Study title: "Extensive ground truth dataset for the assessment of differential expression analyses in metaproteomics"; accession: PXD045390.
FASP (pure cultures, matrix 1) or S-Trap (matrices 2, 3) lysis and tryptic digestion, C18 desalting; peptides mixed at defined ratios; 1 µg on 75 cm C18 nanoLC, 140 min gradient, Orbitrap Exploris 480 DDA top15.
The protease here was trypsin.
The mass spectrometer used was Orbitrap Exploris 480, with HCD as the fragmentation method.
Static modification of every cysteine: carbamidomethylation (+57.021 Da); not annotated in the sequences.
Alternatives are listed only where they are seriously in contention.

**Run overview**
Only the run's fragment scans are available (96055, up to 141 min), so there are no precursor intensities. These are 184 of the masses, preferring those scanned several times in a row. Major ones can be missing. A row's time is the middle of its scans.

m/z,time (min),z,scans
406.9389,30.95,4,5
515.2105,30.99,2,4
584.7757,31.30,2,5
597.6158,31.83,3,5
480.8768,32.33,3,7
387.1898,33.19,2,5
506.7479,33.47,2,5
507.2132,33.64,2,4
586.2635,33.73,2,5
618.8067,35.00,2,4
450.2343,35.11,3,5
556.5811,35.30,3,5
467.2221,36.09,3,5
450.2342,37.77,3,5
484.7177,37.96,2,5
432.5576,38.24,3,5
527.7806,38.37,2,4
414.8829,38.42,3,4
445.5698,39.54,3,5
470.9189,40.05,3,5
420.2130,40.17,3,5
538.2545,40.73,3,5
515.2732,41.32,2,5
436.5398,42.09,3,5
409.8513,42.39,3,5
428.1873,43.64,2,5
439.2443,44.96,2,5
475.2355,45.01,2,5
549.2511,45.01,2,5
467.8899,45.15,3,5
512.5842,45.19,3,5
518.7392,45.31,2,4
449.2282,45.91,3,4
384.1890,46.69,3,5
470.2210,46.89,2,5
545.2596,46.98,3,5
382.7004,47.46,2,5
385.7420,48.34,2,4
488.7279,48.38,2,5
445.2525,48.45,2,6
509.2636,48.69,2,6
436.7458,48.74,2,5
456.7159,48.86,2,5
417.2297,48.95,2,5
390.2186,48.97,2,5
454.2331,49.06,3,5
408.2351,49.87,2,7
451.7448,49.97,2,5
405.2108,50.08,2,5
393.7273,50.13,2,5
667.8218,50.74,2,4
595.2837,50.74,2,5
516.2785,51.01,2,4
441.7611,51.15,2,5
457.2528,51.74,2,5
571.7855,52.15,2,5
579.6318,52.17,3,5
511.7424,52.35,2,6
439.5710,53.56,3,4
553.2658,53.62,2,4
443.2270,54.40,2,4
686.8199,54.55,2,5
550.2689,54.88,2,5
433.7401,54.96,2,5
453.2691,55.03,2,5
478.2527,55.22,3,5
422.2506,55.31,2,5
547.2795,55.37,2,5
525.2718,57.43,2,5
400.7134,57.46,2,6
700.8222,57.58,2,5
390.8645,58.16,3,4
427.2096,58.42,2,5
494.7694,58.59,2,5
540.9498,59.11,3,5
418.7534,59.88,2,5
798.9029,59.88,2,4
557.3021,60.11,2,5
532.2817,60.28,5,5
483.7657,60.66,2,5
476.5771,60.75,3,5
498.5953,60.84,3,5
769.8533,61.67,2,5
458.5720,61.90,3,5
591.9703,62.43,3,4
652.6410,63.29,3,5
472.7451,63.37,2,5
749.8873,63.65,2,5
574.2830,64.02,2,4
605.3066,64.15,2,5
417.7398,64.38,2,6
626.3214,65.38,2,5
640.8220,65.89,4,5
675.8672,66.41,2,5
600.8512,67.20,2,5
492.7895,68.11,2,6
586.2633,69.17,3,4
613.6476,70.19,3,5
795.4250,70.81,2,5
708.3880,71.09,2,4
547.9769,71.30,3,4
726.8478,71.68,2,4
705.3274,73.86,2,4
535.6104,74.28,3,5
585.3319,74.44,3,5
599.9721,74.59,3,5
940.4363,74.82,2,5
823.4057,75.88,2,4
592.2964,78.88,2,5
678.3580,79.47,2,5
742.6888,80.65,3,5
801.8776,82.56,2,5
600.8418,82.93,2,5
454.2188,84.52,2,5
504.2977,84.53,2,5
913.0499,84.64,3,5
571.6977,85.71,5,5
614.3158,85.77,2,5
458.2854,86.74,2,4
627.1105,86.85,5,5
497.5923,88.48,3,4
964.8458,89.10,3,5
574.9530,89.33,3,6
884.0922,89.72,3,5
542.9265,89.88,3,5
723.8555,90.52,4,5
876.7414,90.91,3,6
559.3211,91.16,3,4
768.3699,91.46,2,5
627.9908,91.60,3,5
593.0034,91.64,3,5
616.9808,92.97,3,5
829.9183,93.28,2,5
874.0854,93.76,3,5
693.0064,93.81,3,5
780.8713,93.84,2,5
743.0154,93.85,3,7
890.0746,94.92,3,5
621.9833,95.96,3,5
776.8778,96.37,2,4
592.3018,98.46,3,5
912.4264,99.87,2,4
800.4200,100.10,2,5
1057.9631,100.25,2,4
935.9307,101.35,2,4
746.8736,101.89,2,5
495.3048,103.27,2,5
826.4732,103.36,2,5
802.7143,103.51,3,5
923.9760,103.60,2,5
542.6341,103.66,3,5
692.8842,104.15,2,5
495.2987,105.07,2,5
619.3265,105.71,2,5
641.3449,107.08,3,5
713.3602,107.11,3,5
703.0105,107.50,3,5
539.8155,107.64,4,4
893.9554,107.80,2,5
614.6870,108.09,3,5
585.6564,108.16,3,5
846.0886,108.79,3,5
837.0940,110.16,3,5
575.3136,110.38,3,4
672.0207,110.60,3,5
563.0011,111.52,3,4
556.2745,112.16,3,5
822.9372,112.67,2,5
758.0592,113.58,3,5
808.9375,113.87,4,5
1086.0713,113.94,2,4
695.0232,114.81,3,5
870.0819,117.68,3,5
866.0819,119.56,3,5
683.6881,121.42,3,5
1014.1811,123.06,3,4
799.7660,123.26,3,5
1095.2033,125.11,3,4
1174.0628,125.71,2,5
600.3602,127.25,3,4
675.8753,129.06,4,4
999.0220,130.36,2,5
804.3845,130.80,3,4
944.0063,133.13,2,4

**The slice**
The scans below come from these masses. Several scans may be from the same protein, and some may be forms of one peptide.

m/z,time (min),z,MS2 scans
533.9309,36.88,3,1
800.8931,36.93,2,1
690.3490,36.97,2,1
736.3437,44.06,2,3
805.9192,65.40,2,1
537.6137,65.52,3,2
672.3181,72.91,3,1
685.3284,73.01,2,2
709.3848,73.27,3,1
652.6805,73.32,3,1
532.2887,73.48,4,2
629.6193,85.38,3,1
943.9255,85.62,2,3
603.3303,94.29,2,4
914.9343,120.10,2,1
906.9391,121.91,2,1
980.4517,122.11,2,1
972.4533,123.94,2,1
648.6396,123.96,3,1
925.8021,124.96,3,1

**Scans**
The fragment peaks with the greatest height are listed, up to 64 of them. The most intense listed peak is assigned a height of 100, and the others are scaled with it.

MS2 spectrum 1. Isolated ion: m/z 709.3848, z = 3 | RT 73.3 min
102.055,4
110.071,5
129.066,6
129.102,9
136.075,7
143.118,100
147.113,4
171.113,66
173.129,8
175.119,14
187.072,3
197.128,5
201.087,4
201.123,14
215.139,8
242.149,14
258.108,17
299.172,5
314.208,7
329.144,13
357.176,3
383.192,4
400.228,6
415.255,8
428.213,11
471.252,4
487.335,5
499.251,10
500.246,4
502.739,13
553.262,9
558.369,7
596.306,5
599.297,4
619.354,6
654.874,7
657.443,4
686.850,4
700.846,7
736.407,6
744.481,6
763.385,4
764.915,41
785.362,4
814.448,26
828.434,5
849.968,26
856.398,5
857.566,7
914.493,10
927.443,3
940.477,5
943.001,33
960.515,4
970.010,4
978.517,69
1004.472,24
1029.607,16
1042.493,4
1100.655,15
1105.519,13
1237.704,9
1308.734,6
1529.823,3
Candidate: AVAGEAVGYAHAGDLSVAALKR (0.99)
Fragment matches:
mz,ion
175.119,y1
487.335,y4
558.369,y5
657.443,y6
744.481,y7
857.566,y8
1029.607,y10
1100.655,y11
1237.704,y12
619.354,y12(2+)
1308.734,y13
654.874,y13(2+)
736.407,y14(2+)
764.915,y15(2+)
814.448,y16(2+)
849.968,y17(2+)
914.493,y18(2+)
943.001,y19(2+)
978.517,y20(2+)
171.113,b2
242.149,b3
299.172,b4
428.213,b5
499.251,b6
970.010,y20-NH3(2+)
143.118,a2
129.066,internal AG
187.072,internal GE
201.087,internal EA
258.108,internal AGE
329.144,internal AGEA
357.176,internal VAGE
102.055,imm(E)
110.071,imm(H)
136.075,imm(Y)
Probable co-eluting peptide: SLITPEM[+15.9949]QAAVDK, 2+, precursor 709.86. Ions: y1 147.113, b2 201.123, b3 314.208, b4 415.255, y9 1004.472, y10 1105.519

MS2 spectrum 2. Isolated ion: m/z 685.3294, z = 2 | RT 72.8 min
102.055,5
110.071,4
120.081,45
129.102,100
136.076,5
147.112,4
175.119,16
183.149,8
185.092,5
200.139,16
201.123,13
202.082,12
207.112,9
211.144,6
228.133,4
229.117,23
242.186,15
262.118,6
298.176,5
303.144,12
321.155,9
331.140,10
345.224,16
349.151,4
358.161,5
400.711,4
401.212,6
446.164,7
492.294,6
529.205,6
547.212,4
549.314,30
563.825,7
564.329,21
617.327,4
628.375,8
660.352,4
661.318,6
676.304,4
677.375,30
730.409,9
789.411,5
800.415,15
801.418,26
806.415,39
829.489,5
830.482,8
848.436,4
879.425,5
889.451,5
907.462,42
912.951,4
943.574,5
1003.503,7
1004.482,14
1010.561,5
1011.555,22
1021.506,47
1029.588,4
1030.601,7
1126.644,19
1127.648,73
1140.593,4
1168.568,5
Candidate: GGSFNTEQGFGLR (0.99)
Fragment matches:
mz,ion
175.119,y1
345.224,y3
492.294,y4
549.314,y5
677.375,y6
806.415,y7
907.462,y8
1021.506,y9
1168.568,y10
202.082,b3
349.151,b4
660.352,y6-NH3
889.451,y8-H2O
1003.503,y9-H2O
1004.482,y9-NH3
331.140,b4-H2O
446.164,b5-NH3
547.212,b6-NH3
321.155,a4
262.118,internal GFG
102.055,imm(E)
120.081,imm(F)
Probable co-eluting peptide: IKPSLVLDVAGQK, 2+, precursor 684.41. Ions: y1 147.112, b2 242.186, y6 617.327, y7 730.409, y10 1029.588, y11 1126.644

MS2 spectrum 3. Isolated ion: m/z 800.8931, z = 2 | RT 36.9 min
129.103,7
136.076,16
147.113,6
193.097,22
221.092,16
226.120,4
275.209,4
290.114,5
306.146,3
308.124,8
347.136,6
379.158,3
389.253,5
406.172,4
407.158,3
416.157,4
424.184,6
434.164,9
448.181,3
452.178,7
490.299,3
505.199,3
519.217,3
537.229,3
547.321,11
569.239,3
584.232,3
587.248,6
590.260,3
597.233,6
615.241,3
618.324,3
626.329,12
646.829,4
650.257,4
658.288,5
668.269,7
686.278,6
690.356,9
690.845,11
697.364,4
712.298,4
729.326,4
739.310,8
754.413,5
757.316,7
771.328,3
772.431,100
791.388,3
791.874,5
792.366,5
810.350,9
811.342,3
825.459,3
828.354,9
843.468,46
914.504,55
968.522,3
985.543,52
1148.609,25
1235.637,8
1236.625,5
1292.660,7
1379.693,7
Candidate: GYSGSYAAAPQGTNKK picked at isotope +1 (0.99)
Fragment matches:
mz,ion
147.113,y1
275.209,y2
389.253,y3
490.299,y4
547.321,y5
772.431,y7
843.468,y8
914.504,y9
985.543,y10
1148.609,y11
1235.637,y12
618.324,y12(2+)
1292.660,y13
646.829,y13(2+)
1379.693,y14
690.356,y14(2+)
221.092,b2
308.124,b3
452.178,b5
615.241,b6
686.278,b7
757.316,b8
828.354,b9
129.103,y1-H2O
825.459,y8-H2O
968.522,y10-NH3
290.114,b3-H2O
347.136,b4-H2O
434.164,b5-H2O
597.233,b6-H2O
668.269,b7-H2O
739.310,b8-H2O
810.350,b9-H2O
193.097,a2
424.184,a5
587.248,a6
658.288,a7
729.326,a8
791.388,precursor-H2O(2+)
791.874,precursor-NH3(2+)
226.120,internal PQ
306.146,internal YAA
626.329,internal PQGTNK
136.076,imm(Y)

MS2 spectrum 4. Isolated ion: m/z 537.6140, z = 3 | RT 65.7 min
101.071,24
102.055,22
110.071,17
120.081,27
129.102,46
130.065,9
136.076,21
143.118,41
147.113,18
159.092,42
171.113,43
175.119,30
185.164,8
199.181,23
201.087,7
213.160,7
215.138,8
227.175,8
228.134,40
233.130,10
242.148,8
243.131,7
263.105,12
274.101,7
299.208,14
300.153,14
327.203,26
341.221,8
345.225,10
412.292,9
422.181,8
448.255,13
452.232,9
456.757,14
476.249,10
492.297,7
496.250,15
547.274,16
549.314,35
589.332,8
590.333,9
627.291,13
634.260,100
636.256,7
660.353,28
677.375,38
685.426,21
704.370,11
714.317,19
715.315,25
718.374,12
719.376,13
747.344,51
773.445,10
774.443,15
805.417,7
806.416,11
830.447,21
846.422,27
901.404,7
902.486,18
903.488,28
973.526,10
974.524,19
Relative to scan 2, this peptide measures about 241.18 Da heavier. Shared peaks include that scan's y1, y3, y4, y5, y6 and y7. Moved by the same mass: that scan's b4 to 590.333 (b6 here).
Candidate: LKGGSFNTEQGFGLR (0.99)
Fragment matches:
mz,ion
175.119,y1
345.225,y3
492.297,y4
549.314,y5
677.375,y6
806.416,y7
299.208,b3
590.333,b6
704.370,b7
805.417,b8
660.353,y6-NH3
101.071,imm(Q)
102.055,imm(E)
120.081,imm(F)
Probable co-eluting peptide: VAELIEEAAK, 2+, precursor 536.80. Ions: y1 147.113, b2 171.113, b3 300.153, y5 547.274, y7 773.445, y8 902.486, y9 973.526

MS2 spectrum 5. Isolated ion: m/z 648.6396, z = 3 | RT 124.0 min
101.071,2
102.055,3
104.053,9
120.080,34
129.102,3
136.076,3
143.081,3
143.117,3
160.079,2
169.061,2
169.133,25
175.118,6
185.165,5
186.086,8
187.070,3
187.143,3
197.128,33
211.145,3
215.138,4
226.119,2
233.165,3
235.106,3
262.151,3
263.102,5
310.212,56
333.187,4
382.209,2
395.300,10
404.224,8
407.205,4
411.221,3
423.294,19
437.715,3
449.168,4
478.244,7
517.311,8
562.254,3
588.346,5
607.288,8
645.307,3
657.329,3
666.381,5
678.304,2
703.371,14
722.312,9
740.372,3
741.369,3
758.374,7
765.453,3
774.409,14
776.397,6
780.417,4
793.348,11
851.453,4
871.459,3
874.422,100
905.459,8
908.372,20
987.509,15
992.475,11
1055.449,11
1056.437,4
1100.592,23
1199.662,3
Candidate: MTTDLLTLFDADEATMR (0.99)
Fragment matches:
mz,ion
175.118,y1
407.205,y3
478.244,y4
607.288,y5
722.312,y6
793.348,y7
908.372,y8
1055.449,y9
449.168,b4
562.254,b5
657.329,b6-H2O
758.374,b7-H2O
871.459,b8-H2O
102.055,imm(E)
104.053,imm(M)
120.080,imm(F)
Probable co-eluting peptide: ANPVVDLAAVSMADALAASR, 3+, precursor 648.00. Ions: b2 186.086, y2 262.151, y3 333.187, b4 382.209, y4 404.224, y5 517.311, y6 588.346, y7 703.371, y8 774.409, y10 992.475

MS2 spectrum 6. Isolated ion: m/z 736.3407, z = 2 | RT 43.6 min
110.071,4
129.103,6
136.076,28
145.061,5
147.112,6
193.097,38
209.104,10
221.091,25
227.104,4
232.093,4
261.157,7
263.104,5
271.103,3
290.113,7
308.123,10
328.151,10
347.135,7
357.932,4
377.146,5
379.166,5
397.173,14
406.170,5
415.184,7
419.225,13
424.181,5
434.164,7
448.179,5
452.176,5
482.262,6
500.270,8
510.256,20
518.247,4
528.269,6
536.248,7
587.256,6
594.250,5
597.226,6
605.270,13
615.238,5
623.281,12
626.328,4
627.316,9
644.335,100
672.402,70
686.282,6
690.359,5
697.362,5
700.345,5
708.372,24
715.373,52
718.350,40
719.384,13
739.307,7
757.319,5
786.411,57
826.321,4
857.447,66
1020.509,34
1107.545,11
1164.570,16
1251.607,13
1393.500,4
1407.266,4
Candidate: GYSGSYAAAPQGTNK (0.99)
Fragment matches:
mz,ion
147.112,y1
261.157,y2
419.225,y4
644.335,y6
715.373,y7
786.411,y8
857.447,y9
1020.509,y10
1107.545,y11
1164.570,y12
1251.607,y13
221.091,b2
308.123,b3
452.176,b5
615.238,b6
686.282,b7
757.319,b8
129.103,y1-H2O
626.328,y6-H2O
627.316,y6-NH3
697.362,y7-H2O
290.113,b3-H2O
347.135,b4-H2O
434.164,b5-H2O
597.226,b6-H2O
739.307,b8-H2O
193.097,a2
424.181,a5
145.061,internal SG
232.093,internal SGS
136.076,imm(Y)

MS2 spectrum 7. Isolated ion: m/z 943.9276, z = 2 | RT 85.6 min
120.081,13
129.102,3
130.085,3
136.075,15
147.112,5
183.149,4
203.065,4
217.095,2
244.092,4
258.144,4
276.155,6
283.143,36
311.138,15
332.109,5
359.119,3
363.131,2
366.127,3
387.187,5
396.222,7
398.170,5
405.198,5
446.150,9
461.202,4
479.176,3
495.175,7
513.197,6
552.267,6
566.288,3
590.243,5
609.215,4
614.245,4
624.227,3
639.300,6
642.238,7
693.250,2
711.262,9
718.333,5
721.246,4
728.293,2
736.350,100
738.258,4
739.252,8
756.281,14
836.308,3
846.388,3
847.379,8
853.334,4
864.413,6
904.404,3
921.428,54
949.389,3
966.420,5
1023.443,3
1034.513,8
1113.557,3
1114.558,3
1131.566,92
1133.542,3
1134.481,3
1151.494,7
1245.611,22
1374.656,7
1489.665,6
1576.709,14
Candidate: FYSDENPIGQPSFEEK (0.99)
Fragment matches:
mz,ion
147.112,y1
276.155,y2
405.198,y3
552.267,y4
639.300,y5
736.350,y6
864.413,y7
921.428,y8
1034.513,y9
1131.566,y10
566.288,y10(2+)
1245.611,y11
1374.656,y12
1489.665,y13
1576.709,y14
311.138,b2
398.170,b3
513.197,b4
642.238,b5
756.281,b6
853.334,b7
966.420,b8
1023.443,b9
1151.494,b10
129.102,y1-H2O
130.085,y1-NH3
258.144,y2-H2O
387.187,y3-H2O
718.333,y6-H2O
847.379,y7-NH3
904.404,y8-NH3
1113.557,y10-H2O
624.227,b5-H2O
739.252,b6-NH3
836.308,b7-NH3
949.389,b8-NH3
1134.481,b10-NH3
283.143,a2
614.245,a5
203.065,internal SD
244.092,internal EN
332.109,internal SDE
359.119,internal DEN
366.127,internal YSD
396.222,internal PIGQ
446.150,internal SDEN
461.202,internal PSFE
590.243,internal PSFEE
120.081,imm(F)
136.075,imm(Y)
1114.558,y10-H2O iso1

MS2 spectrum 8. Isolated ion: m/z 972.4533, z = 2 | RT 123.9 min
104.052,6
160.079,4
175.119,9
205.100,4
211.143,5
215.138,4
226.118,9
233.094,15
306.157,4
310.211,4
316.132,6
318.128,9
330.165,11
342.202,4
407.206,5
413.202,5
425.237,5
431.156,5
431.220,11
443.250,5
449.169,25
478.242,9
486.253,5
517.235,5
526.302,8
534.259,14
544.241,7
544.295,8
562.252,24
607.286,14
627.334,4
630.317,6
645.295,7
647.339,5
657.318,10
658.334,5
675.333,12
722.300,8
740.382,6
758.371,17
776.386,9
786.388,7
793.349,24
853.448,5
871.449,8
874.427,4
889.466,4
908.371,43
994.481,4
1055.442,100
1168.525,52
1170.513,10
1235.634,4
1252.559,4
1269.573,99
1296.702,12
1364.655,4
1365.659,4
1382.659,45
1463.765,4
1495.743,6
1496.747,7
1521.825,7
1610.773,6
The same neutral mass as scan 5, at another charge and at about the same time. Recurring here: scan 5's b5, y1, y3, y4, y5, y7, y8 and y9.
Candidate: MTTDLLTLFDADEATMR (0.99)
Fragment matches:
mz,ion
175.119,y1
306.157,y2
407.206,y3
478.242,y4
607.286,y5
793.349,y7
908.371,y8
1055.442,y9
1168.525,y10
1269.573,y11
1382.659,y12
1495.743,y13
1610.773,y14
233.094,b2
449.169,b4
562.252,b5
675.333,b6
776.386,b7
889.466,b8
1252.559,y11-NH3
1364.655,y12-H2O
316.132,b3-H2O
431.156,b4-H2O
544.241,b5-H2O
657.318,b6-H2O
758.371,b7-H2O
871.449,b8-H2O
205.100,a2
534.259,a5
647.339,a6
215.138,internal LT
318.128,internal TTD
330.165,internal TDL
342.202,internal DLL
443.250,internal TDLL
104.052,imm(M)
1365.659,y12-H2O iso1
1496.747,y13 iso1

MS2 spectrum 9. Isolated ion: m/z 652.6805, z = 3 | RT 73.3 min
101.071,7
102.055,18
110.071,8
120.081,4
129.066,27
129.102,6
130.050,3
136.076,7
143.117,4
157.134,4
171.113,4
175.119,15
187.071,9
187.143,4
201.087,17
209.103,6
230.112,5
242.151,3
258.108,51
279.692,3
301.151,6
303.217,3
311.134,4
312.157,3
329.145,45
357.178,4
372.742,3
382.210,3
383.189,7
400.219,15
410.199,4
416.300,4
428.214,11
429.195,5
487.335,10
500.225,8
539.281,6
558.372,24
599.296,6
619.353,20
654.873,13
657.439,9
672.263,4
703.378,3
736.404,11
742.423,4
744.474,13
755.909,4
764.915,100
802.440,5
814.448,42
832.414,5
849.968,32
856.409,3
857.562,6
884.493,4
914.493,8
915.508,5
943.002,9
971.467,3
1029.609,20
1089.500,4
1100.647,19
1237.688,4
Against scan 1, the neutral mass is about 170.11 Da lighter. The peaks in common include that scan's y12(2+), y13(2+), y14(2+), y15(2+), y16(2+), y17(2+), y18(2+) and y19(2+). Shifted by that mass: scan 1's b5 to 258.108 (b3 here), b6 to 329.145 (b4 here).
Candidate: AGEAVGYAHAGDLSVAALKR (0.99)
Fragment matches:
mz,ion
175.119,y1
303.217,y2
416.300,y3
487.335,y4
558.372,y5
279.692,y5(2+)
657.439,y6
744.474,y7
372.742,y7(2+)
857.562,y8
1029.609,y10
1100.647,y11
1237.688,y12
619.353,y12(2+)
654.873,y13(2+)
736.404,y14(2+)
764.915,y15(2+)
814.448,y16(2+)
849.968,y17(2+)
914.493,y18(2+)
943.002,y19(2+)
129.066,b2
258.108,b3
329.145,b4
428.214,b5
755.909,y15-H2O(2+)
311.134,b4-H2O
410.199,b5-H2O
101.071,a2
230.112,a3
301.151,a4
400.219,a5
143.117,internal AV-CO
171.113,internal AV
187.071,internal GE
201.087,internal EA
209.103,internal AH
242.151,internal VAA
357.178,internal GEAV
102.055,imm(E)
110.071,imm(H)
136.076,imm(Y)

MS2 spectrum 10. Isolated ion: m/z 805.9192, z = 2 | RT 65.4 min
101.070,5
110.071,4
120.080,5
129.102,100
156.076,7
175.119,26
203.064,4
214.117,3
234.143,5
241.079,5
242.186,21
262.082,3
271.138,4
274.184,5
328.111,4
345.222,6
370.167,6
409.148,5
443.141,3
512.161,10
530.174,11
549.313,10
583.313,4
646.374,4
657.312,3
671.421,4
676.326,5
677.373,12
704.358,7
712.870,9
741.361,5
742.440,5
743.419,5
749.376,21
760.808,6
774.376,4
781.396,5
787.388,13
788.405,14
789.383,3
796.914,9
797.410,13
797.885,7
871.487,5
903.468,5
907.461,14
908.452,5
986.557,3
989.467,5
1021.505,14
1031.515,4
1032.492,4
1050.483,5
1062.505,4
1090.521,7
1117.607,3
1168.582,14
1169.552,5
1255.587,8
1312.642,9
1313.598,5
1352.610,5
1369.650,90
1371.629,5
Same neutral mass as scan 4, in a different charge state and at about the same time. The peaks in common include scan 4's y1, y3, y5 and y6.
Candidate: LKGGSFNTEQGFGLR (0.99)
Fragment matches:
mz,ion
175.119,y1
345.222,y3
549.313,y5
677.373,y6
907.461,y8
1021.505,y9
1168.582,y10
1369.650,y13
749.376,y14(2+)
242.186,b2
789.383,y7-NH3
1352.610,y13-NH3
676.326,y13-H2O(2+)
796.914,precursor-H2O(2+)
797.410,precursor-NH3(2+)
101.070,imm(Q)
120.080,imm(F)

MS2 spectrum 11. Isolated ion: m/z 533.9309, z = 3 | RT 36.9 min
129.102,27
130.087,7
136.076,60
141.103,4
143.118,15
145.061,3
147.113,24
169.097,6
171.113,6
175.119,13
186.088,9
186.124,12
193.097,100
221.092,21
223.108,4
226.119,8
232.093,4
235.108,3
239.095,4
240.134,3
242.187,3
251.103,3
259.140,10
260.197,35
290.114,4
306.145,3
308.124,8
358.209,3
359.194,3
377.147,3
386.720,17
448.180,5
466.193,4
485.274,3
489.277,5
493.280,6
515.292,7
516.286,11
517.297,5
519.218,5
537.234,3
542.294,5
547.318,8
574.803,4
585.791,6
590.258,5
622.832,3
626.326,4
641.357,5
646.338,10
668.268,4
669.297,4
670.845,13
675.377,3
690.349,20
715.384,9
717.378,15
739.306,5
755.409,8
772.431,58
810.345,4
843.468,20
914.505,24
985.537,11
Compared with scan 6, this peptide measures about 128.10 Da heavier. Shared peaks include that scan's b2, b3 and y1. Shifted by that mass: that scan's y4 to 547.318 (y5 here), y6 to 772.431 (y7 here), y7 to 843.468 (y8 here), y8 to 914.505 (y9 here), y9 to 985.537 (y10 here).
Candidate: GYSGSYAAAPQGTNKK (0.99)
Fragment matches:
mz,ion
147.113,y1
547.318,y5
675.377,y6
772.431,y7
386.720,y7(2+)
843.468,y8
914.505,y9
985.537,y10
574.803,y11(2+)
690.349,y14(2+)
221.092,b2
308.124,b3
129.102,y1-H2O
130.087,y1-NH3
755.409,y7-NH3
290.114,b3-H2O
668.268,b7-H2O
739.306,b8-H2O
810.345,b9-H2O
193.097,a2
141.103,internal AP-CO
145.061,internal SG
169.097,internal AP
186.088,internal QG
223.108,internal YS-CO
226.119,internal PQ
232.093,internal SGS
235.108,internal YA
240.134,internal AAP
251.103,internal YS
306.145,internal YAA
626.326,internal PQGTNK
136.076,imm(Y)

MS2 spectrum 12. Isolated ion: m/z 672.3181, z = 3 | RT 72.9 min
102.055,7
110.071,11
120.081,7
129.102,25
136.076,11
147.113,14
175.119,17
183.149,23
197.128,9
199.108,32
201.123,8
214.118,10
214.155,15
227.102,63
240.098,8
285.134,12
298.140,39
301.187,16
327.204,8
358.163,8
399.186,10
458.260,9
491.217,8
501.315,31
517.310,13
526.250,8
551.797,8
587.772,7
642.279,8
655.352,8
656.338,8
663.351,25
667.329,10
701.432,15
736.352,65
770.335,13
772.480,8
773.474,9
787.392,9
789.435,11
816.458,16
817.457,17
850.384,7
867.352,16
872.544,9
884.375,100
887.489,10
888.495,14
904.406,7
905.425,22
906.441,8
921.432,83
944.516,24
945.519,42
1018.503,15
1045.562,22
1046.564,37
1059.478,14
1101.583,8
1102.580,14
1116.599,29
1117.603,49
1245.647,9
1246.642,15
Against scan 7, the neutral mass is about 128.09 Da heavier. Shared peaks include that scan's y1, y6 and y8. Moved by the same mass: scan 7's b5 to 770.335 (b6 here), b6 to 884.375 (b7 here).
Candidate: KFYSDENPIGQPSFEEK (0.90)
Fragment matches:
mz,ion
147.113,y1
736.352,y6
921.432,y8
770.335,b6
884.375,b7
491.217,b8(2+)
129.102,y1-H2O
904.406,y8-NH3
867.352,b7-NH3
102.055,imm(E)
120.081,imm(F)
136.076,imm(Y)

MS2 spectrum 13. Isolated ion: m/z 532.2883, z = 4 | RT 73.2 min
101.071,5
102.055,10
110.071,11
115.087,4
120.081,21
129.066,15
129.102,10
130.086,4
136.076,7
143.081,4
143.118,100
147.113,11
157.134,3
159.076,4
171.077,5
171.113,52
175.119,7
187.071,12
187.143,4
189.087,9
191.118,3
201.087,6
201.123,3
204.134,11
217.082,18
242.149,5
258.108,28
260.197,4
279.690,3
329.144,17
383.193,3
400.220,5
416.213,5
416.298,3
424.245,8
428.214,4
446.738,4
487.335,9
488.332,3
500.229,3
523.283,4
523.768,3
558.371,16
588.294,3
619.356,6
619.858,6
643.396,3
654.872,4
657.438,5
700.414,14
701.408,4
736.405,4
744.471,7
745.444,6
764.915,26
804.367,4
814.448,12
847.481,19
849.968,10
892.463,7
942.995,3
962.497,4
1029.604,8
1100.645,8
The same neutral mass as scan 1, at another charge and at about the same time. Shared peaks include that scan's y11, y12(2+), y13(2+), y14(2+), y15(2+), y16(2+), y17(2+) and y19(2+).
Candidate: AVAGEAVGYAHAGDLSVAALKR (0.99)
Fragment matches:
mz,ion
175.119,y1
416.298,y3
487.335,y4
558.371,y5
279.690,y5(2+)
657.438,y6
744.471,y7
1029.604,y10
1100.645,y11
619.356,y12(2+)
654.872,y13(2+)
736.405,y14(2+)
764.915,y15(2+)
814.448,y16(2+)
849.968,y17(2+)
942.995,y19(2+)
171.113,b2
242.149,b3
428.214,b5
143.118,a2
400.220,a5
101.071,internal AG-CO
115.087,internal AA-CO
129.066,internal AG
143.081,internal AA
159.076,internal GE-CO
187.071,internal GE
201.087,internal EA
201.123,internal LS
258.108,internal AGE
329.144,internal AGEA
102.055,imm(E)
110.071,imm(H)
136.076,imm(Y)
619.858,y12(2+) iso1

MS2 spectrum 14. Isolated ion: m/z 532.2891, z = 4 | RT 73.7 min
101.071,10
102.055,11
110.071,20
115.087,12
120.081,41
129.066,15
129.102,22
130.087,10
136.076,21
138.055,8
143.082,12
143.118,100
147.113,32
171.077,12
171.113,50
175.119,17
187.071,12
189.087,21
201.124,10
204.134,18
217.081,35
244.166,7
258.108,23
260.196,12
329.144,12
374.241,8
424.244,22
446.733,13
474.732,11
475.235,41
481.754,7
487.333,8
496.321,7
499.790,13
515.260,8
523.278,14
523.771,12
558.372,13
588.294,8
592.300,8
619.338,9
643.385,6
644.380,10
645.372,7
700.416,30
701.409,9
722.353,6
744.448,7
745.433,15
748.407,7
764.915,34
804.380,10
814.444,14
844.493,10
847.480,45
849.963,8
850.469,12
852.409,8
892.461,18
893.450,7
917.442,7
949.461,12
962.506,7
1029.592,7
The same precursor as scan 13. The peaks in common include scan 13's b2, y1, y4, y5, y10, y15(2+), y16(2+) and y17(2+).
Candidate: AVAGEAVGYAHAGDLSVAALKR (0.90)
Fragment matches:
mz,ion
175.119,y1
487.333,y4
244.166,y4(2+)
558.372,y5
1029.592,y10
764.915,y15(2+)
814.444,y16(2+)
849.963,y17(2+)
171.113,b2
143.118,a2
258.108,internal AGE
329.144,internal AGEA
102.055,imm(E)
110.071,imm(H)
136.076,imm(Y)
850.469,y17(2+) iso1

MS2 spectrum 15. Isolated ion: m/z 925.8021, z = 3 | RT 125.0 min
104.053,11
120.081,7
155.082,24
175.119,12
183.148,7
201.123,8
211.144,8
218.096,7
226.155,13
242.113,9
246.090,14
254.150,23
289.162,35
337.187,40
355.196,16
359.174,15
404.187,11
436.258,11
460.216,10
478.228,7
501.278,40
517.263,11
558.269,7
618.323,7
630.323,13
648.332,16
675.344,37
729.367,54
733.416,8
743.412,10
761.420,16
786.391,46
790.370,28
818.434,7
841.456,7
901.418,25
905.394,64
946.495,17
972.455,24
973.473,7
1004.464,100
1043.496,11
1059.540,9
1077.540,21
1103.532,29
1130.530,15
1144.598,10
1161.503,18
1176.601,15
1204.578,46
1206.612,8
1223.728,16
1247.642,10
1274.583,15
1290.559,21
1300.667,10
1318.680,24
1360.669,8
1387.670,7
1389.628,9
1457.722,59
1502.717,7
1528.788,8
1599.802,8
Candidate: TSAFAGLLGQMVAAPGVTVVDDGTIDNR (0.99)
Fragment matches:
mz,ion
175.119,y1
289.162,y2
404.187,y3
618.323,y5
675.344,y6
790.370,y7
905.394,y8
1004.464,y9
1103.532,y10
1204.578,y11
1360.669,y13
1457.722,y14
729.367,y14(2+)
1599.802,y16
478.228,b5
648.332,b7
761.420,b8
818.434,b9
946.495,b10
1077.540,b11
1176.601,b12
1247.642,b13
1318.680,b14
242.113,b3-H2O
460.216,b5-H2O
630.323,b7-H2O
743.412,b8-H2O
1059.540,b11-H2O
1300.667,b14-H2O
155.082,internal PG
201.123,internal VT
254.150,internal PGV
355.196,internal PGVT
104.053,imm(M)
120.081,imm(F)
Probable co-eluting peptide: NMITGAAQMDGAILVCSAADGPMPQTR, 3+, precursor 926.10. Ions: b2 246.090, b3 359.174, y4 501.278, y7 786.391, y8 901.418, y9 972.455, y10 1043.496, y11 1130.530, b12 1161.503, b13 1274.583, y12 1290.559, b14 1387.670, y13 1389.628, y14 1502.717

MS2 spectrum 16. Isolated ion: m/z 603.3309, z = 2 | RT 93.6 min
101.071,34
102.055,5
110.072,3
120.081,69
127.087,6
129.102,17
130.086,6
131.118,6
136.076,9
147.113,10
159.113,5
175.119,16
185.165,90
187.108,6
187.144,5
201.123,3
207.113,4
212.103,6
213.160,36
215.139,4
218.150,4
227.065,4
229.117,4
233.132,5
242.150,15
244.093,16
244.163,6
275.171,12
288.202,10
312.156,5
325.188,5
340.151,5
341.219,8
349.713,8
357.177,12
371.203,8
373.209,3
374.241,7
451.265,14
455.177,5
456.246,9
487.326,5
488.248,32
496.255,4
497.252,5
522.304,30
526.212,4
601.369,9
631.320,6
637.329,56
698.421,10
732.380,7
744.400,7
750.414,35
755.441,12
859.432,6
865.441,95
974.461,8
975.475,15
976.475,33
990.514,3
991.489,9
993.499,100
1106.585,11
Candidate: VLQDIDAYLR (0.99)
Fragment matches:
mz,ion
175.119,y1
288.202,y2
451.265,y3
522.304,y4
637.329,y5
750.414,y6
865.441,y7
993.499,y8
497.252,y8(2+)
1106.585,y9
213.160,b2
341.219,b3
456.246,b4
976.475,y8-NH3
488.248,y8-H2O(2+)
185.165,a2
201.123,internal DI-CO
229.117,internal DI
242.150,internal LQ
244.093,internal QD
357.177,internal LQD
101.071,imm(Q)
136.076,imm(Y)
Probable co-eluting peptide: DVRPYIDDKSVESFGPNLVGAK, 4+, precursor 602.31. Ions: y1 147.113, y2 218.150, y3 275.171, b3 371.203, y4 374.241, y5 487.326, y6 601.369, b5 631.320, y7 698.421, b6 744.400, y8 755.441, b7 859.432, b8 974.461

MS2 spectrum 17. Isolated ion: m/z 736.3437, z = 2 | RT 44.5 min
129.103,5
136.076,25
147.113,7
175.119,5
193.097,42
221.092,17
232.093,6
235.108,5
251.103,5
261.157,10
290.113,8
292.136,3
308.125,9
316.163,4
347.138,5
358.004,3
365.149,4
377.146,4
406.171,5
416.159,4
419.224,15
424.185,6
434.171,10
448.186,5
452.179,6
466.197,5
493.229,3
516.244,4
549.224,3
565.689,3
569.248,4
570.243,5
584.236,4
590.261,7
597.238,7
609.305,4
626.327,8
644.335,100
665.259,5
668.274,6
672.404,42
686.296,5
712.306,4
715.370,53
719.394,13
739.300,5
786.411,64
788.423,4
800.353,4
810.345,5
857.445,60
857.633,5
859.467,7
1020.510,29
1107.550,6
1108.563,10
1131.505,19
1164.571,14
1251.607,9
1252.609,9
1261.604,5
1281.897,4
The same precursor as scan 6. Recurring here: that scan's y6, y7, y8, y9, y10, y11, y12 and y13.
Candidate: GYSGSYAAAPQGTNK (0.99)
Fragment matches:
mz,ion
147.113,y1
261.157,y2
419.224,y4
644.335,y6
715.370,y7
786.411,y8
857.445,y9
1020.510,y10
1107.550,y11
1164.571,y12
1251.607,y13
221.092,b2
308.125,b3
365.149,b4
452.179,b5
129.103,y1-H2O
626.327,y6-H2O
290.113,b3-H2O
347.138,b4-H2O
434.171,b5-H2O
597.238,b6-H2O
668.274,b7-H2O
739.300,b8-H2O
810.345,b9-H2O
193.097,a2
424.185,a5
232.093,internal SGS
235.108,internal YA
251.103,internal YS
136.076,imm(Y)
1252.609,y13 iso1

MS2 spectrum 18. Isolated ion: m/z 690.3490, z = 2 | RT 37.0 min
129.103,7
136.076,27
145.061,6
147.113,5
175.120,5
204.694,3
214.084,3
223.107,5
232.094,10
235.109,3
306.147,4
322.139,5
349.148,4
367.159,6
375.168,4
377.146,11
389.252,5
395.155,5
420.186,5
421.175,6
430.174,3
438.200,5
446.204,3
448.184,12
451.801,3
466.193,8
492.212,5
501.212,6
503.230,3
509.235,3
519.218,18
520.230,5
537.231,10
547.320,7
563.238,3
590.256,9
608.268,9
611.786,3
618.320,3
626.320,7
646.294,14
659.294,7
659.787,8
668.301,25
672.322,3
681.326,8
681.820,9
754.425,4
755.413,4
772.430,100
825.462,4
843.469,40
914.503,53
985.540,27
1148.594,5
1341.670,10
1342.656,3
Compared with scan 11, the neutral mass is about 220.09 Da lighter. Shared peaks include scan 11's y1, y5, y7, y8, y9 and y10.
Candidate: SGSYAAAPQGTNKK (0.99)
Fragment matches:
mz,ion
147.113,y1
389.252,y3
547.320,y5
772.430,y7
843.469,y8
914.503,y9
985.540,y10
1148.594,y11
618.320,y12(2+)
145.061,b2
232.094,b3
395.155,b4
466.193,b5
537.231,b6
608.268,b7
129.103,y1-H2O
754.425,y7-H2O
755.413,y7-NH3
825.462,y8-H2O
214.084,b3-H2O
377.146,b4-H2O
448.184,b5-H2O
519.218,b6-H2O
590.256,b7-H2O
367.159,a4
438.200,a5
509.235,a6
235.109,internal YA
306.147,internal YAA
322.139,internal SYA
136.076,imm(Y)

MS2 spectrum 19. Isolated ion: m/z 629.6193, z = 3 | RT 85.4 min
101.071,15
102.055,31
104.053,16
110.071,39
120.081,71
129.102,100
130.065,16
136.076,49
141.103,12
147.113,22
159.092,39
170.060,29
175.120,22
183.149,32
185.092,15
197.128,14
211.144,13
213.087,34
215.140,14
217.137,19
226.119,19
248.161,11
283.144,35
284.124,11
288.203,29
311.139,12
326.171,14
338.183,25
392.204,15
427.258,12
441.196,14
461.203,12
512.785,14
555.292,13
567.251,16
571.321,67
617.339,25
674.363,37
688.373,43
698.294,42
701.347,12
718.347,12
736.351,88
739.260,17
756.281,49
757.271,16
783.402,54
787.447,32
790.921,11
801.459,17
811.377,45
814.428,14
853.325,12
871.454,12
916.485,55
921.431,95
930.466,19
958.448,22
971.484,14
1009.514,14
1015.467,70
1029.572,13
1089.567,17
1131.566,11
Same neutral mass as scan 7, in a different charge state and at about the same time. Shared peaks include scan 7's b2, b6, y1, y6, y8 and y10.
Candidate: FYSDENPIGQPSFEEK (0.90)
Fragment matches:
mz,ion
147.113,y1
736.351,y6
921.431,y8
1131.566,y10
311.139,b2
756.281,b6
129.102,y1-H2O
718.347,y6-H2O
739.260,b6-NH3
283.144,a2
461.203,internal PSFE
101.071,imm(Q)
102.055,imm(E)
120.081,imm(F)
136.076,imm(Y)
Probable co-eluting peptide: GSVGFLMNDYR, 2+, precursor 629.80. Ions: y1 175.120, y2 338.183, y4 567.251, y5 698.294, y6 811.377, y7 958.448, y8 1015.467

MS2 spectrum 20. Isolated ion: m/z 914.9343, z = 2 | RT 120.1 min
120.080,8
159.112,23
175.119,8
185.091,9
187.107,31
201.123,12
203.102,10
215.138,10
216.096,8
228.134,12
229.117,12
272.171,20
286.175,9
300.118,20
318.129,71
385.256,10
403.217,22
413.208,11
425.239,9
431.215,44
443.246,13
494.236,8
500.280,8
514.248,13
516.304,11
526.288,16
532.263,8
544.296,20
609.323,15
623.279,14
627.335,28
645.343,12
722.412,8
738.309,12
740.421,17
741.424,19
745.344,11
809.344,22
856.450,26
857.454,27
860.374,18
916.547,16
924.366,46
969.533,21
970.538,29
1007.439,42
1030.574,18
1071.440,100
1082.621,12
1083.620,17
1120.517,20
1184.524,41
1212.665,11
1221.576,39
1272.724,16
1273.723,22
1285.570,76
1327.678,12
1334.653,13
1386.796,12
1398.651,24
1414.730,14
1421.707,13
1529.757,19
Candidate: TTDLLTLFDADEATM[+15.9949]R (0.99)
Fragment matches:
mz,ion
175.119,y1
494.236,y4
623.279,y5
738.309,y6
809.344,y7
924.366,y8
1071.440,y9
1184.524,y10
1285.570,y11
1398.651,y12
203.102,b2
318.129,b3
431.215,b4
544.296,b5
645.343,b6
745.344,y7-CH4SO
860.374,y8-CH4SO
1007.439,y9-CH4SO
1120.517,y10-CH4SO
1221.576,y11-CH4SO
1334.653,y12-CH4SO
185.091,b2-H2O
300.118,b3-H2O
526.288,b5-H2O
627.335,b6-H2O
740.421,b7-H2O
403.217,a4
516.304,a5
201.123,internal DL-CO
215.138,internal LT
229.117,internal DL
443.246,internal TDLL
120.080,imm(F)
Probable co-eluting peptide: SVLDSDELLDIQDLPR, 2+, precursor 914.47. Ions: b2 187.107, y2 272.171, y3 385.256, y4 500.280, y6 741.424, y7 856.450, y8 969.533, y9 1082.621

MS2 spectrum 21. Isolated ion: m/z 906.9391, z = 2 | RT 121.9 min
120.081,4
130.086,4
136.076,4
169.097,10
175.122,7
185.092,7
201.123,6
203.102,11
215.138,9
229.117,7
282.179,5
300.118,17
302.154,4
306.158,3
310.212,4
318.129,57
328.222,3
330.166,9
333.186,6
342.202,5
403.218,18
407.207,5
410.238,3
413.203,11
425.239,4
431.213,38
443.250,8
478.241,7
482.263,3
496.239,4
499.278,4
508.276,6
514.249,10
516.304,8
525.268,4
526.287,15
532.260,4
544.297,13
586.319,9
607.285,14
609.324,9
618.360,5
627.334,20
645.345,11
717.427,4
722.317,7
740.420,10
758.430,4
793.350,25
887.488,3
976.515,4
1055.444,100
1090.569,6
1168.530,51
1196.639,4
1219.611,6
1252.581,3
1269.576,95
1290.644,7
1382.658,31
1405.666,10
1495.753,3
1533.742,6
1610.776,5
Relative to scan 20, the neutral mass is about 15.99 Da lighter. Recurring here: that scan's b2, b3, b4, b5 and b6. Shifted by that mass: that scan's y4 to 478.241, y5 to 607.285, y6 to 722.317, y7 to 793.350, y9 to 1055.444.
Candidate: TTDLLTLFDADEATMR (0.99)
Fragment matches:
mz,ion
306.158,y2
407.207,y3
478.241,y4
607.285,y5
722.317,y6
793.350,y7
1055.444,y9
1168.530,y10
1269.576,y11
1382.658,y12
1495.753,y13
1610.776,y14
203.102,b2
318.129,b3
431.213,b4
544.297,b5
645.345,b6
758.430,b7
185.092,b2-H2O
300.118,b3-H2O
413.203,b4-H2O
526.287,b5-H2O
627.334,b6-H2O
740.420,b7-H2O
887.488,b8-H2O
403.218,a4
516.304,a5
201.123,internal DL-CO
215.138,internal LT
229.117,internal DL
310.212,internal LLT-H2O
328.222,internal LLT
330.166,internal TDL
342.202,internal DLL
443.250,internal TDLL
120.081,imm(F)

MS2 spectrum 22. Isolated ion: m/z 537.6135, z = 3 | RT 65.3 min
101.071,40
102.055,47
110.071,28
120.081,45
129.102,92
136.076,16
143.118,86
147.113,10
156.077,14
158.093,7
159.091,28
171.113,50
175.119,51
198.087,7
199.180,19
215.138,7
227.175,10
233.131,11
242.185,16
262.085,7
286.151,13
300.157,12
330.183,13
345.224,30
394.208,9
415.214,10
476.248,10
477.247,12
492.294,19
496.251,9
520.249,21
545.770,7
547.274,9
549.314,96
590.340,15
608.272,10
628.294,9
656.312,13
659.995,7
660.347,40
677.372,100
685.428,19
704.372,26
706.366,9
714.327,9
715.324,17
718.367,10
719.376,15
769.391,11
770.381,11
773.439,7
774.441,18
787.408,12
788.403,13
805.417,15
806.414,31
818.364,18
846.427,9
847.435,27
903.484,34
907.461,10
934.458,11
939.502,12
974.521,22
Same precursor as scan 4 and at about the same time. Shared peaks include scan 4's b7, b8, y1, y3, y4, y5, y6 and y7.
Candidate: LKGGSFNTEQGFGLR (0.99)
Fragment matches:
mz,ion
175.119,y1
345.224,y3
492.294,y4
549.314,y5
677.372,y6
806.414,y7
907.461,y8
242.185,b2
704.372,b7
805.417,b8
934.458,b9
158.093,y1-NH3
660.347,y6-NH3
787.408,b8-H2O
394.208,b8-H2O(2+)
101.071,imm(Q)
102.055,imm(E)
120.081,imm(F)

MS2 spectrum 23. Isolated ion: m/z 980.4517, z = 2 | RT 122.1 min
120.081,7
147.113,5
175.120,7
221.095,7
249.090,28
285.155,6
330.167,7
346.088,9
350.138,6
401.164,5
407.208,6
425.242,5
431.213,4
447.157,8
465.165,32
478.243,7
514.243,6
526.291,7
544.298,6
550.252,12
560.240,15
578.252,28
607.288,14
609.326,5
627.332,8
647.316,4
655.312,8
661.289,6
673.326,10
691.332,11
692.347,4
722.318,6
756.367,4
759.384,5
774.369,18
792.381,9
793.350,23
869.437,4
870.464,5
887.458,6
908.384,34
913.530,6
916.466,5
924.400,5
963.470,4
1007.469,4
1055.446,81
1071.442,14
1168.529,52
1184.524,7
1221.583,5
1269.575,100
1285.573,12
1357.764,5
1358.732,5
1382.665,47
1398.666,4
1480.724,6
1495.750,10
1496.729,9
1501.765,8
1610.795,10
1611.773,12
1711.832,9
Compared with scan 5, the neutral mass is about 15.99 Da heavier. Shared peaks include scan 5's y1, y3, y4, y5, y6, y7, y8 and y9. Shifted by that mass: that scan's b4 to 465.165, b5 to 578.252.
Candidate: M[+15.9949]TTDLLTLFDADEATMR (0.99)
Fragment matches:
mz,ion
175.120,y1
407.208,y3
478.243,y4
607.288,y5
722.318,y6
793.350,y7
908.384,y8
1055.446,y9
1168.529,y10
1269.575,y11
1382.665,y12
1495.750,y13
1610.795,y14
1711.832,y15
249.090,b2
350.138,b3
465.165,b4
578.252,b5
691.332,b6
792.381,b7
401.164,b4-CH4SO
447.157,b4-H2O
560.240,b5-H2O
627.332,b6-CH4SO
673.326,b6-H2O
774.369,b7-H2O
887.458,b8-H2O
221.095,a2
550.252,a5
330.167,internal TDL
431.213,internal TTDL
120.081,imm(F)

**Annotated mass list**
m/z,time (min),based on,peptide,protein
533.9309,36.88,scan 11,GYSGSYAAAPQGTNKK,tldD
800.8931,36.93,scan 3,GYSGSYAAAPQGTNKK picked at isotope +1,tldD
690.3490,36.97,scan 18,SGSYAAAPQGTNKK,tldD
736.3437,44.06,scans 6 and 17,GYSGSYAAAPQGTNK,tldD
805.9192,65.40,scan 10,LKGGSFNTEQGFGLR,tldD
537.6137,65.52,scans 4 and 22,LKGGSFNTEQGFGLR,tldD
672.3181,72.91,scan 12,KFYSDENPIGQPSFEEK,tldD
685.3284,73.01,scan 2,GGSFNTEQGFGLR,tldD
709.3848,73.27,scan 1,AVAGEAVGYAHAGDLSVAALKR,tldD
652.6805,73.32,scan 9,AGEAVGYAHAGDLSVAALKR,tldD
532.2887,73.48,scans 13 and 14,AVAGEAVGYAHAGDLSVAALKR,tldD
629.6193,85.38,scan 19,FYSDENPIGQPSFEEK,tldD
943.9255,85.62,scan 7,FYSDENPIGQPSFEEK,tldD
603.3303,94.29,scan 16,VLQDIDAYLR,tldD
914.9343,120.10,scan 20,TTDLLTLFDADEATM[+15.9949]R,tldD
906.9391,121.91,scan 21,TTDLLTLFDADEATMR,tldD
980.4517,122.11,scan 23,M[+15.9949]TTDLLTLFDADEATMR,tldD
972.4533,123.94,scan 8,MTTDLLTLFDADEATMR,tldD
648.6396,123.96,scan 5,MTTDLLTLFDADEATMR,tldD
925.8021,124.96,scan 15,TSAFAGLLGQMVAAPGVTVVDDGTIDNR,tldD

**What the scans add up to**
- Scans 1, 2, 3, 4, 5, 6, 7, 8, 9, 10, 11, 12, 13, 14, 15, 16, 17, 18, 19, 20, 21, 22 and 23: 13 peptides of Regulator (tldD, Q1MKI9, Rhizobium johnstonii). These scans cover residues 1-17, 49-85, 96-127, 130-139 and 267-294 of its 471 residues.